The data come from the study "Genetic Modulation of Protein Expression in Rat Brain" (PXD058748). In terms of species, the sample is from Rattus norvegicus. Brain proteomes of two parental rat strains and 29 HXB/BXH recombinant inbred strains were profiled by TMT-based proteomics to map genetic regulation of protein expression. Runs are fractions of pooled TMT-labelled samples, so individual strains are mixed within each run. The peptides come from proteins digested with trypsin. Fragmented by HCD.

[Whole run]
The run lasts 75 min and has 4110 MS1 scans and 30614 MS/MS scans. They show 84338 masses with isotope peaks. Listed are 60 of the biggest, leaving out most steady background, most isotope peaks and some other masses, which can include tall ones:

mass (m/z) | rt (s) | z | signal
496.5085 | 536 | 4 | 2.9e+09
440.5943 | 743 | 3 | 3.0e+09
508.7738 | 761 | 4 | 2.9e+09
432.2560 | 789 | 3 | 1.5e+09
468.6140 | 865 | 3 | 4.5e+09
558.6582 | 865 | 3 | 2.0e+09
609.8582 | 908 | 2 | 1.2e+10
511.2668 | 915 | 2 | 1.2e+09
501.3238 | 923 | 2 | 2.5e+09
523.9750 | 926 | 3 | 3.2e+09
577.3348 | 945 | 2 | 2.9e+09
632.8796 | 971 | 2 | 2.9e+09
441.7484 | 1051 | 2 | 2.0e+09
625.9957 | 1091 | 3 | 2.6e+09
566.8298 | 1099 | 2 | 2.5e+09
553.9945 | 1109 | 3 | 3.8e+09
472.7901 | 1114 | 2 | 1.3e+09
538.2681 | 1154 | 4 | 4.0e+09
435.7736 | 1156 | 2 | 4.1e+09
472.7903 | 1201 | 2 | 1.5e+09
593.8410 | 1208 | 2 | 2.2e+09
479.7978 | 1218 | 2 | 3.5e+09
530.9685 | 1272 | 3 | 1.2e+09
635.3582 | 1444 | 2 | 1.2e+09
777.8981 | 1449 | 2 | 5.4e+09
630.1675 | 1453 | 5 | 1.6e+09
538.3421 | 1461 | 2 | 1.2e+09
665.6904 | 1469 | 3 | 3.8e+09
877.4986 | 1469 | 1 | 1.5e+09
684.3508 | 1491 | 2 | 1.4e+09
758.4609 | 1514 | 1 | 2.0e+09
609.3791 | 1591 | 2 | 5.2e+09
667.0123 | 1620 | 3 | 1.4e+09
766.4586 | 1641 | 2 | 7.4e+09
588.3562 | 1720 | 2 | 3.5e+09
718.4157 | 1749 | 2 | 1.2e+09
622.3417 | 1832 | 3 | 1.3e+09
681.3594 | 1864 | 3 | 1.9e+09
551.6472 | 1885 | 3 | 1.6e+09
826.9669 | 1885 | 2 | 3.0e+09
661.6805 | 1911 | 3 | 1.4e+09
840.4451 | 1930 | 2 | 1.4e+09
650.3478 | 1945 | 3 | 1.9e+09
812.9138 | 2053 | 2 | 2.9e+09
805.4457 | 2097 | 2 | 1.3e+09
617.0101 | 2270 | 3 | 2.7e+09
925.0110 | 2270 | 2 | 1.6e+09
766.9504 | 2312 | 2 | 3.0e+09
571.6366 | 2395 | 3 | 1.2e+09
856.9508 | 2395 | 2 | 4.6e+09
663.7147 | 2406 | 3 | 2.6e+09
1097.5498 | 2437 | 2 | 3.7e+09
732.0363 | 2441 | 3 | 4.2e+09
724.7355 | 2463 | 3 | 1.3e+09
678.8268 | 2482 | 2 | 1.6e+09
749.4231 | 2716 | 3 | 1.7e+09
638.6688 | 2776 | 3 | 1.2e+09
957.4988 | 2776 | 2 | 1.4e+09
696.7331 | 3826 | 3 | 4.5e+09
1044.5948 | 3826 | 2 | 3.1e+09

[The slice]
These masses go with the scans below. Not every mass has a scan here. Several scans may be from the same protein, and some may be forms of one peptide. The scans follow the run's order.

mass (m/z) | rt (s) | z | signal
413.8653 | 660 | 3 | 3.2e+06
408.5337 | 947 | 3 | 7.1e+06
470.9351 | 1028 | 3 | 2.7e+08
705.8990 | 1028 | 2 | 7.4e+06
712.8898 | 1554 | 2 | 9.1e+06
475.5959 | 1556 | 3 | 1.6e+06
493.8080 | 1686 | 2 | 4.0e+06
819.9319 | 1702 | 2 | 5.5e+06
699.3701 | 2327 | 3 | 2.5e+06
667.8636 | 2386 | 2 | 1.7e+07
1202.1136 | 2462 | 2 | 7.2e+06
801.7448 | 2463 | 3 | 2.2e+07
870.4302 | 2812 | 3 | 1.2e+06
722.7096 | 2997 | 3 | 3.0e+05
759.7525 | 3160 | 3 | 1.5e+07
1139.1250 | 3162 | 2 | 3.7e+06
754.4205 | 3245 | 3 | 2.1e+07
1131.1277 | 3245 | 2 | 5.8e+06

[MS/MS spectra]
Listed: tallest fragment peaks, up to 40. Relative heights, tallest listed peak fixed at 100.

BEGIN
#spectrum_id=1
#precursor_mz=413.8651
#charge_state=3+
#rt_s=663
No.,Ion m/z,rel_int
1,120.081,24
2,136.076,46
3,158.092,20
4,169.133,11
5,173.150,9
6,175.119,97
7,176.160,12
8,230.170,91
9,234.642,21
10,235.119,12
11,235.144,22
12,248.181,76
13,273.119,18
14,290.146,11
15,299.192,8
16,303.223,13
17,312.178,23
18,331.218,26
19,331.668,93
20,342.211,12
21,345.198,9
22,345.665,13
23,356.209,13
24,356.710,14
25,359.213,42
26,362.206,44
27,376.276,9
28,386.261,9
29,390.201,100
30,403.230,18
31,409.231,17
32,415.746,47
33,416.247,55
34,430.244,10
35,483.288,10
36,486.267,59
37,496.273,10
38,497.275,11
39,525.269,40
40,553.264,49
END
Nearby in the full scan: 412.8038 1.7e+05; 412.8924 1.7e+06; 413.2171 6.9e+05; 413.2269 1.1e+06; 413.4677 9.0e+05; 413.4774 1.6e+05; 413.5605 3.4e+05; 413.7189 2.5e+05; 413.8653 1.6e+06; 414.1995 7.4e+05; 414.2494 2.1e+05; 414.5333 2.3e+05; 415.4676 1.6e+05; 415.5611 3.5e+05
Interpretation: [+229.1629]-C[+57.0215]YHM[+15.9949]IDR (confidence 99%)
Peak identities: 136.08 is imm. Y, 158.09 is y(1)-NH3, 175.12 is y(1), 230.17 is tag ion, 273.12 is y(2)-NH3, 290.15 is y(2), 345.67 is b(3)(2+), 362.21 is a(1), 390.20 is b(1), 403.23 is y(3), 486.27 is y(4)-CH4SO, 525.27 is a(2), 553.26 is b(2)

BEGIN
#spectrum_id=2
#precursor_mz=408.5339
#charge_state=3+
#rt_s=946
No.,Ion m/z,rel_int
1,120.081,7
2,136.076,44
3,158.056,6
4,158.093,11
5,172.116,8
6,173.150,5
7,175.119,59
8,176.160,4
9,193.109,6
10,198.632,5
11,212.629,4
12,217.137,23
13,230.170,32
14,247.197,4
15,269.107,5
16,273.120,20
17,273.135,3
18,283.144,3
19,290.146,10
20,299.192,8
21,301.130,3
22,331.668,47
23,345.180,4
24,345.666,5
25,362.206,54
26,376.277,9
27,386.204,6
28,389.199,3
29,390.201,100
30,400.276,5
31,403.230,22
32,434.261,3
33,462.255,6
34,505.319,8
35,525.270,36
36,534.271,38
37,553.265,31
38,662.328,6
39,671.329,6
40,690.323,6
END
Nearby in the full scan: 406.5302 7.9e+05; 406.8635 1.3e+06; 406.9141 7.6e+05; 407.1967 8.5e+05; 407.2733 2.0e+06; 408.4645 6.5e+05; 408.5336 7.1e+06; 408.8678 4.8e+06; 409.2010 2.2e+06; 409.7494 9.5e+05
Compared with scan 1, the neutral mass is about 15.99 Da lighter. Shared peaks include scan 1's b(1), b(2), b(3)(2+), y(1), y(2) and y(3).
Interpretation: [+229.1629]-C[+57.0215]YHMIDR (confidence 99%)
Peak identities: 136.08 is imm. Y, 158.09 is y(1)-NH3, 175.12 is y(1), 230.17 is tag ion, 269.11 is int. HM, 273.12 is y(2)-NH3, 273.14 is int. YH-CO, 290.15 is y(2), 301.13 is int. YH, 345.67 is b(3)(2+), 362.21 is a(1), 386.20 is y(3)-NH3, 390.20 is b(1), 403.23 is y(3), 525.27 is a(2), 534.27 is y(4), 553.27 is b(2), 662.33 is a(3), 671.33 is y(5), 690.32 is b(3)

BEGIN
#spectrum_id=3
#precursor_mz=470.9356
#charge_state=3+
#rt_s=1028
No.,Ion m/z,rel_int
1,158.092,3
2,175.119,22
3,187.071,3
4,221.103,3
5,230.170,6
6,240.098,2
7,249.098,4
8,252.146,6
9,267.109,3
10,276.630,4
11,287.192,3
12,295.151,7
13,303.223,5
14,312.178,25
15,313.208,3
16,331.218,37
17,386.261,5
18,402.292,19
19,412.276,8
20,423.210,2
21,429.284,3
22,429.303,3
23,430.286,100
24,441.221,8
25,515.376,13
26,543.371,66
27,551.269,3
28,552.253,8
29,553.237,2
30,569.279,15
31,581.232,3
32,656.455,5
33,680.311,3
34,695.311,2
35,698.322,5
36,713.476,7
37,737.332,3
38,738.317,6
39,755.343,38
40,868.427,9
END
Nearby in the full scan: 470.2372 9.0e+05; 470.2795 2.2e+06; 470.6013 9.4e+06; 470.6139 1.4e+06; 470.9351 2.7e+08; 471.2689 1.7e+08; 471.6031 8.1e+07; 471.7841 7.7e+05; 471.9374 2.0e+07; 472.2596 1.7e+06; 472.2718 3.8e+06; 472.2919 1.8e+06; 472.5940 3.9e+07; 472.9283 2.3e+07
Interpretation: [+229.1629]-TVIIGEQEHR (confidence 99%)
Peak identities: 158.09 is y(1)-NH3, 175.12 is y(1), 187.07 is int. GE, 230.17 is tag ion, 249.10 is int. EH-H2O, 267.11 is int. EH, 276.63 is y(4)-NH3(2+), 295.15 is y(2)-NH3, 303.22 is a(1), 312.18 is y(2), 331.22 is b(1), 402.29 is a(2), 412.28 is b(2)-H2O, 423.21 is y(3)-H2O, 430.29 is b(2), 441.22 is y(3), 515.38 is a(3), 543.37 is b(3), 551.27 is y(4)-H2O, 552.25 is y(4)-NH3, 569.28 is y(4), 656.46 is b(4), 680.31 is y(5)-H2O, 698.32 is y(5), 713.48 is b(5), 737.33 is y(6)-H2O, 738.32 is y(6)-NH3, 755.34 is y(6), 868.43 is y(7)

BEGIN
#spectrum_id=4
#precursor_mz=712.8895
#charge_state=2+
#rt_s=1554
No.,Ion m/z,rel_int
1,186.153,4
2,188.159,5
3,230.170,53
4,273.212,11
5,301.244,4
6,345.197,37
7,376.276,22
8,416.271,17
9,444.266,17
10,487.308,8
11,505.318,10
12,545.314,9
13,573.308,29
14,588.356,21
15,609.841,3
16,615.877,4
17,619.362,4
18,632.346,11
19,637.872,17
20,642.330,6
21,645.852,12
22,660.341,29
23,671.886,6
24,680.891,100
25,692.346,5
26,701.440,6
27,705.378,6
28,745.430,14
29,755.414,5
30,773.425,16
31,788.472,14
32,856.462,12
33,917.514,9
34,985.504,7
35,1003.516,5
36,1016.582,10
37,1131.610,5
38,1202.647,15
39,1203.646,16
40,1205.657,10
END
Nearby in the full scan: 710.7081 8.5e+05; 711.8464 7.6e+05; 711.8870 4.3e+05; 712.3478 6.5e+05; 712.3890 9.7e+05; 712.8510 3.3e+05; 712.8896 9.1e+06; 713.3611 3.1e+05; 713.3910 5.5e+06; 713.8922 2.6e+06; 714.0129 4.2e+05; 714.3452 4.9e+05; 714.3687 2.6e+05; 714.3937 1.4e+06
Interpretation: [+229.1629]-DVESLM[+15.9949]EK[+229.1629] (confidence 99%)
Peak identities: 230.17 is tag ion, 345.20 is b(1), 376.28 is y(1), 416.27 is a(2), 444.27 is b(2), 487.31 is y(2)-H2O, 505.32 is y(2), 545.31 is a(3), 573.31 is b(3), 588.36 is y(3)-CH4SO, 632.35 is a(4), 642.33 is b(4)-H2O, 660.34 is b(4), 680.89 is parent-CH4SO(2+), 701.44 is y(4)-CH4SO, 745.43 is a(5), 755.41 is b(5)-H2O, 773.43 is b(5), 788.47 is y(5)-CH4SO, 856.46 is b(6)-CH4SO, 917.51 is y(6)-CH4SO, 985.50 is b(7)-CH4SO, 1016.58 is y(7)-CH4SO

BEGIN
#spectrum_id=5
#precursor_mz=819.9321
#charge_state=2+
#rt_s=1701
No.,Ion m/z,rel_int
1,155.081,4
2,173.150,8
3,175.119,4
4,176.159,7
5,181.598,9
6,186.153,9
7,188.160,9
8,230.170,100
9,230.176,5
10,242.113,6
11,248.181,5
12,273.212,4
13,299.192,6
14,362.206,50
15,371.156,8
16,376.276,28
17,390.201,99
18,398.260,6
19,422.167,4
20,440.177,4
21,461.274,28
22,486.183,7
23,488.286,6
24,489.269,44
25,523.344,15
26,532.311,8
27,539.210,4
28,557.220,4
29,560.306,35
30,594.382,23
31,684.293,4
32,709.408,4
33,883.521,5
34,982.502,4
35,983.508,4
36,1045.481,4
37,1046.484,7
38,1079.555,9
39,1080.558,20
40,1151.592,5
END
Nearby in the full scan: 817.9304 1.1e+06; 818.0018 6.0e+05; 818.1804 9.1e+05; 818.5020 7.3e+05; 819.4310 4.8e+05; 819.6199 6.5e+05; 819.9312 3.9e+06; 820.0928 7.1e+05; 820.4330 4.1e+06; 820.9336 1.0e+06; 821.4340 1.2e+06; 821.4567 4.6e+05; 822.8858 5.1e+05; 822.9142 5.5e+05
Interpretation: [+229.1629]-C[+57.0215]VAPGSEDAFK[+229.1629] (confidence 99%)
Peak identities: 155.08 is int. PG, 230.17 is tag ion, 242.11 is int. PGS, 362.21 is a(1), 371.16 is int. PGSE, 376.28 is y(1), 390.20 is b(1), 461.27 is a(2), 486.18 is int. PGSED, 489.27 is b(2), 523.34 is y(2), 532.31 is a(3), 557.22 is int. PGSEDA, 560.31 is b(3), 594.38 is y(3), 709.41 is y(4), 982.50 is y(7), 983.51 is y(7)+i, 1045.48 is b(8), 1079.56 is y(8)

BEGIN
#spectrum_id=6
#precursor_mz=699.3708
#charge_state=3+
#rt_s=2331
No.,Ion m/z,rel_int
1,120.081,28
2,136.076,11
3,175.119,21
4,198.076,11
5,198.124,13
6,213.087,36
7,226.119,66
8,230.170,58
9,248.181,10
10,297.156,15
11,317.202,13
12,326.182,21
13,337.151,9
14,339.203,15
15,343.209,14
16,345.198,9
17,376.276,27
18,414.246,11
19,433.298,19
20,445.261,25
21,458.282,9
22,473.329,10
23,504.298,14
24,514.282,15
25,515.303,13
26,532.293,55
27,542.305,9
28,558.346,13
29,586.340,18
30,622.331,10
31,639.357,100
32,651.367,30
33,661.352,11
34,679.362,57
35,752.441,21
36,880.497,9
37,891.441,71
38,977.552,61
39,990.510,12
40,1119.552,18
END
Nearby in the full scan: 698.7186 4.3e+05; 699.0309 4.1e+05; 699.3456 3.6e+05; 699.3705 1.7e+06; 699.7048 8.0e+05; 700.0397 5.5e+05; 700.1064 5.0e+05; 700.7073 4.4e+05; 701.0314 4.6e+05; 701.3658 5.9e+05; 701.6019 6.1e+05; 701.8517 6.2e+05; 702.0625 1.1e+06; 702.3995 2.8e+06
Interpretation: [+229.1629]-SQSFPDVEPQLPQAPAR (confidence 99%)
Peak identities: 120.08 is imm. F, 175.12 is y(1), 198.12 is int. PQ-CO, 213.09 is int. PD, 226.12 is int. PQ, 230.17 is tag ion, 297.16 is int. PQA, 317.20 is b(1), 326.18 is y(3)-NH3, 339.20 is int. PQL, 343.21 is y(3), 414.25 is y(4), 445.26 is b(2), 504.30 is a(3), 514.28 is b(3)-H2O, 532.29 is b(3), 542.31 is y(5), 622.33 is y(6)-NH3, 639.36 is y(6), 651.37 is a(4), 661.35 is b(4)-H2O, 679.36 is b(4), 752.44 is y(7), 880.50 is y(8), 891.44 is b(6), 977.55 is y(9), 990.51 is b(7), 1119.55 is b(8)

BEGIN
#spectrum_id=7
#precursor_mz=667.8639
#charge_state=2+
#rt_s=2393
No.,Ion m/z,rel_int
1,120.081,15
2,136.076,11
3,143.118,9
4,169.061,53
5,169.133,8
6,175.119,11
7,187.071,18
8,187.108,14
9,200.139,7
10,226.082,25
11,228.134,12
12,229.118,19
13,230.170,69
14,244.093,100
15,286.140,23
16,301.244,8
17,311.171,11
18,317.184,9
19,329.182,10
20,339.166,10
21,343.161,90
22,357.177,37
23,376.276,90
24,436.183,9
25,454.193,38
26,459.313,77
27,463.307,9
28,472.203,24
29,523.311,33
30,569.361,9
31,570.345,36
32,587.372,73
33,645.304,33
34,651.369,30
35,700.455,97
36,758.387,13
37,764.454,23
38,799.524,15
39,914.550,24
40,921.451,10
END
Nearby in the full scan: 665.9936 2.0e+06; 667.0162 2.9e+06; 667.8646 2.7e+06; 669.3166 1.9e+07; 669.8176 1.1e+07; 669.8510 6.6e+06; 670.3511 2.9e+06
Interpretation: [+42.0106]-SGGLDVLQM[+15.9949]K[+229.1629] (confidence 99%)
Peak identities: 169.06 is b(2)-H2O, 187.07 is b(2), 226.08 is b(3)-H2O, 228.13 is int. GGL, 230.17 is tag ion, 244.09 is b(3), 286.14 is int. GLD, 329.18 is a(4), 339.17 is b(4)-H2O, 343.16 is int. GGLD, 357.18 is b(4), 376.28 is y(1), 454.19 is b(5)-H2O, 459.31 is y(2)-CH4SO, 472.20 is b(5), 523.31 is y(2), 587.37 is y(3)-CH4SO, 651.37 is y(3), 700.46 is y(4)-CH4SO, 764.45 is y(4), 799.52 is y(5)-CH4SO, 914.55 is y(6)-CH4SO

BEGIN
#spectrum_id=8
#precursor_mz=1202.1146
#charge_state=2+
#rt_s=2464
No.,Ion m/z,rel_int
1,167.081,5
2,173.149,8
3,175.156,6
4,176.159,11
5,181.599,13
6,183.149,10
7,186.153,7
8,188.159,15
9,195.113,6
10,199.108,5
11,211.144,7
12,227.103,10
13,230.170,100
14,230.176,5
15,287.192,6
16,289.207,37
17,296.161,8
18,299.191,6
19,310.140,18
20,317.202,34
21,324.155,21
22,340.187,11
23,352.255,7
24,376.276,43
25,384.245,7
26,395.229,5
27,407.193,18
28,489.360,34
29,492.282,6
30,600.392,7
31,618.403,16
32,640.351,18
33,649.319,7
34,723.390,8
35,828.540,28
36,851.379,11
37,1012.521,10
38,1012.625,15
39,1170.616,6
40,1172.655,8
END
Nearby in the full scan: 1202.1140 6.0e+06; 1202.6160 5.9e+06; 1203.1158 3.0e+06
Interpretation: [+229.1629]-SPPEM[+15.9949]LESDC[+57.0215]PSPLELK[+229.1629] (confidence 99%)
Peak identities: 230.17 is tag ion, 289.21 is a(1), 317.20 is b(1), 324.16 is int. PPE, 340.19 is int. PLE, 376.28 is y(1), 395.23 is int. PSPL, 489.36 is y(2), 600.39 is y(3)-H2O, 618.40 is y(3), 640.35 is b(4), 723.39 is b(5)-CH4SO, 828.54 is y(5), 1012.63 is y(7), 1172.66 is y(8)

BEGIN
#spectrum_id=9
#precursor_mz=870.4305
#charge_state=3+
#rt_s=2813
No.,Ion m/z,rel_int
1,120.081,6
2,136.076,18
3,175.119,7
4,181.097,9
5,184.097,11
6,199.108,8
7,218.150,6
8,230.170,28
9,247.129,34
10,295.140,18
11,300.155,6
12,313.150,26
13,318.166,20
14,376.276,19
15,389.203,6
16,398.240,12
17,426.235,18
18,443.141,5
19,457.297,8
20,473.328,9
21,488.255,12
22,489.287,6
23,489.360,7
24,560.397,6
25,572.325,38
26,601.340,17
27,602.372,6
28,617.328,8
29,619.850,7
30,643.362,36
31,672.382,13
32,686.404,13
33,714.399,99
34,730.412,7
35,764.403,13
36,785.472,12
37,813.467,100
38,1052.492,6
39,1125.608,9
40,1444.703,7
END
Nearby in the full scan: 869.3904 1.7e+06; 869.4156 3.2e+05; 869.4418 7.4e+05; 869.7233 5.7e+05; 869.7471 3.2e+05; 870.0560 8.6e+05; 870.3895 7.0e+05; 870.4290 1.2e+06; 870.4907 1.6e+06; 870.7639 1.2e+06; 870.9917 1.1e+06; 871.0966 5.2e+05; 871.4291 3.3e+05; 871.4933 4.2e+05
Interpretation: [+229.1629]-EEIYC[+57.0215]QLPSSTGVEDFGPVPR (confidence 90%)
Peak identities: 120.08 is imm. F, 136.08 is imm. Y, 175.12 is y(1), 230.17 is tag ion, 488.26 is b(2), 601.34 is b(3), 672.38 is y(6), 764.40 is b(4), 1052.49 is b(6), 1444.70 is y(14)

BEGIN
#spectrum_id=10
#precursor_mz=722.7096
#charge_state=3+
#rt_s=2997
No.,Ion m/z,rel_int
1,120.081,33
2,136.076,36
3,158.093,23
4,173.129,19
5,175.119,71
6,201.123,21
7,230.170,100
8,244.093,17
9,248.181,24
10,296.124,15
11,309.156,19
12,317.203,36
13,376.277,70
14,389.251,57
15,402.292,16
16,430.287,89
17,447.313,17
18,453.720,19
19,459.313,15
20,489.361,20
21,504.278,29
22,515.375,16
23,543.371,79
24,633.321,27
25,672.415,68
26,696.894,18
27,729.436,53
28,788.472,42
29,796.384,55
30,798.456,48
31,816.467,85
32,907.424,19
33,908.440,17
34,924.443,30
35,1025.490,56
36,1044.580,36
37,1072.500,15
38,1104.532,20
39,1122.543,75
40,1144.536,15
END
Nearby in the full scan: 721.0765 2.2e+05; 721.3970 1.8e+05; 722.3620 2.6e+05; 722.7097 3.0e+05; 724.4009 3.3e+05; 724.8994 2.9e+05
Interpretation: [+229.1629]-SLLEGSIDPTQYEDTLR (confidence 99%)
Peak identities: 136.08 is imm. Y, 158.09 is y(1)-NH3, 173.13 is int. SI-CO, 175.12 is y(1), 201.12 is int. SI, 230.17 is tag ion, 317.20 is b(1), 389.25 is y(3), 402.29 is a(2), 430.29 is b(2), 453.72 is y(7)-H2O(2+), 504.28 is y(4), 515.38 is a(3), 543.37 is b(3), 633.32 is y(5), 672.42 is b(4), 729.44 is b(5), 788.47 is a(6), 796.38 is y(6), 798.46 is b(6)-H2O, 816.47 is b(6), 907.42 is y(7)-NH3, 924.44 is y(7), 1025.49 is y(8), 1044.58 is b(8), 1104.53 is y(9)-H2O, 1122.54 is y(9)

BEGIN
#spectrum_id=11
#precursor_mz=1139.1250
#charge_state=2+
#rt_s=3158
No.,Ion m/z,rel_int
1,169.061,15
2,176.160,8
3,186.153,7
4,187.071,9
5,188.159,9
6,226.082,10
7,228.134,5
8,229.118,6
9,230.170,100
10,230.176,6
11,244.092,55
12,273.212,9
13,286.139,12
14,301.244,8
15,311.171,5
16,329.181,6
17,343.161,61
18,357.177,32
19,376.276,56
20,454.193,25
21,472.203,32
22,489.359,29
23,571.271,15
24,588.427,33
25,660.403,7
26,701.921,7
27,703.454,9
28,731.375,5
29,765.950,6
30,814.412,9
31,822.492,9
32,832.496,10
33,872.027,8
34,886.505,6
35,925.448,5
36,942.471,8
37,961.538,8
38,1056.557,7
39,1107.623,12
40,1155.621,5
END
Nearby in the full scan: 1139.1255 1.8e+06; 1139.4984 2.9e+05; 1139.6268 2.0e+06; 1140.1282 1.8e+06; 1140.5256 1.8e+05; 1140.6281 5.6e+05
Relative to scan 7, this peptide measures about 942.52 Da heavier. The peaks in common include that scan's b(2), b(3), b(4), b(5) and y(1).
Interpretation: [+42.0106]-SGGLDVLQM[+15.9949]K[+229.1629]EEDVLK[+229.1629] (confidence 99%)
Peak identities: 169.06 is b(2)-H2O, 187.07 is b(2), 226.08 is b(3)-H2O, 228.13 is int. GGL, 229.12 is int. LD, 230.17 is tag ion, 244.09 is b(3), 286.14 is int. GLD, 329.18 is a(4), 343.16 is int. GGLD, 357.18 is b(4), 376.28 is y(1), 454.19 is b(5)-H2O, 472.20 is b(5), 489.36 is y(2), 571.27 is b(6), 588.43 is y(3), 703.45 is y(4), 731.38 is int. K[+229.1629]EED, 832.50 is y(5), 961.54 is y(6)

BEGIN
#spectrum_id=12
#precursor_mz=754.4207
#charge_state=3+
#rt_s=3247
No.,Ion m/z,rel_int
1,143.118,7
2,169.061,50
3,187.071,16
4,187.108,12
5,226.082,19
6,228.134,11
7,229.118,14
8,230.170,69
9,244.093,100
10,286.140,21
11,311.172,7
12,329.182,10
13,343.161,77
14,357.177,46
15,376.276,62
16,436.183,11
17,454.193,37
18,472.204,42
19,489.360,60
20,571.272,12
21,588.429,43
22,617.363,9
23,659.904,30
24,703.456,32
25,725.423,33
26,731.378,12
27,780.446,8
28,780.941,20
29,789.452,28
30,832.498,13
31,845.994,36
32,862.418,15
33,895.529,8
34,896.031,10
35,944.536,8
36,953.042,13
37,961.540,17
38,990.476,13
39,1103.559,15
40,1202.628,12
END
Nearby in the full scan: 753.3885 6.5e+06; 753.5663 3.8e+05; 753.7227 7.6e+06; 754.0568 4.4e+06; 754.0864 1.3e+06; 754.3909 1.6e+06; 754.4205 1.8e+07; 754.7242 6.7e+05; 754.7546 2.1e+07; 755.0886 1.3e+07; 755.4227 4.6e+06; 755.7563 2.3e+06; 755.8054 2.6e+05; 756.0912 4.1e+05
Compared with scan 11, the neutral mass is about 16.00 Da lighter. The peaks in common include that scan's b(5), b(6), y(1), y(2), y(3), y(4), y(5) and y(6).
Interpretation: [+42.0106]-SGGLDVLQMK[+229.1629]EEDVLK[+229.1629] (confidence 99%)
Peak identities: 169.06 is b(2)-H2O, 187.07 is b(2), 226.08 is b(3)-H2O, 228.13 is int. GGL, 229.12 is int. LD, 230.17 is tag ion, 244.09 is b(3), 286.14 is int. GLD, 329.18 is a(4), 343.16 is int. GGLD, 357.18 is b(4), 376.28 is y(1), 454.19 is b(5)-H2O, 472.20 is b(5), 489.36 is y(2), 571.27 is b(6), 588.43 is y(3), 617.36 is int. QMK[+229.1629], 659.90 is y(7)(2+), 703.46 is y(4), 725.42 is y(8)(2+), 731.38 is int. K[+229.1629]EED, 780.45 is y(9)-H2O(2+), 780.94 is y(9)-NH3(2+), 789.45 is y(9)(2+), 832.50 is y(5), 845.99 is y(10)(2+), 895.53 is y(11)(2+), 896.03 is y(11)(2+)+i, 944.54 is y(12)-NH3(2+), 953.04 is y(12)(2+), 961.54 is y(6)

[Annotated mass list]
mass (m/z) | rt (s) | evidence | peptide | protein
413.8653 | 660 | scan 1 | [+229.1629]-C[+57.0215]YHM[+15.9949]IDR | Atcay
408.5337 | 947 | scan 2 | [+229.1629]-C[+57.0215]YHMIDR | Atcay
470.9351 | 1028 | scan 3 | [+229.1629]-TVIIGEQEHR | Atcay
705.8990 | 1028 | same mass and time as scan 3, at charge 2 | [+229.1629]-TVIIGEQEHR | Atcay
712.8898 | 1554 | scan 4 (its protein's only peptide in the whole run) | [+229.1629]-DVESLM[+15.9949]EK[+229.1629] | Ccdc91 (rests on one peptide)
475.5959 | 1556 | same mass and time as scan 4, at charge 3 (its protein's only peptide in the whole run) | [+229.1629]-DVESLM[+15.9949]EK[+229.1629] | Ccdc91 (rests on one peptide)
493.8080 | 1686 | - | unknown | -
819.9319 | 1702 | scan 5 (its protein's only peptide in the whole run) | [+229.1629]-C[+57.0215]VAPGSEDAFK[+229.1629] | Dnajc27 (rests on one peptide)
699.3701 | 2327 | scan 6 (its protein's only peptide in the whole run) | [+229.1629]-SQSFPDVEPQLPQAPAR | Tns1 (rests on one peptide)
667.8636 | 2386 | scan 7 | [+42.0106]-SGGLDVLQM[+15.9949]K[+229.1629] | Rpsa
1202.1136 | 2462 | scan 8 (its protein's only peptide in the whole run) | [+229.1629]-SPPEM[+15.9949]LESDC[+57.0215]PSPLELK[+229.1629] | Pde1b (rests on one peptide)
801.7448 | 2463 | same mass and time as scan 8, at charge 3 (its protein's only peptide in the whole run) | [+229.1629]-SPPEM[+15.9949]LESDC[+57.0215]PSPLELK[+229.1629] | Pde1b (rests on one peptide)
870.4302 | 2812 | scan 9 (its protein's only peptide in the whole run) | [+229.1629]-EEIYC[+57.0215]QLPSSTGVEDFGPVPR | Cgrrf1 (rests on one peptide)
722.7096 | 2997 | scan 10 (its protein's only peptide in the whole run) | [+229.1629]-SLLEGSIDPTQYEDTLR | Sin3b (rests on one peptide)
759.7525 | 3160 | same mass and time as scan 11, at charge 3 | [+42.0106]-SGGLDVLQM[+15.9949]K[+229.1629]EEDVLK[+229.1629] | Rpsa
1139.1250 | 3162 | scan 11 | [+42.0106]-SGGLDVLQM[+15.9949]K[+229.1629]EEDVLK[+229.1629] | Rpsa
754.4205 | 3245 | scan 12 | [+42.0106]-SGGLDVLQMK[+229.1629]EEDVLK[+229.1629] | Rpsa
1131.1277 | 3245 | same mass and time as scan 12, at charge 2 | [+42.0106]-SGGLDVLQMK[+229.1629]EEDVLK[+229.1629] | Rpsa

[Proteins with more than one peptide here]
- Scans 1, 2 and 3: 2 peptides of Caytaxin (Atcay, Q1M168). These scans cover residues 156-165 and 253-259 of its 372 residues.
- Scans 7, 11 and 12: 2 peptides of Small ribosomal subunit protein uS2 (Rpsa, P38983). These scans cover residues 2-17 of its 295 residues.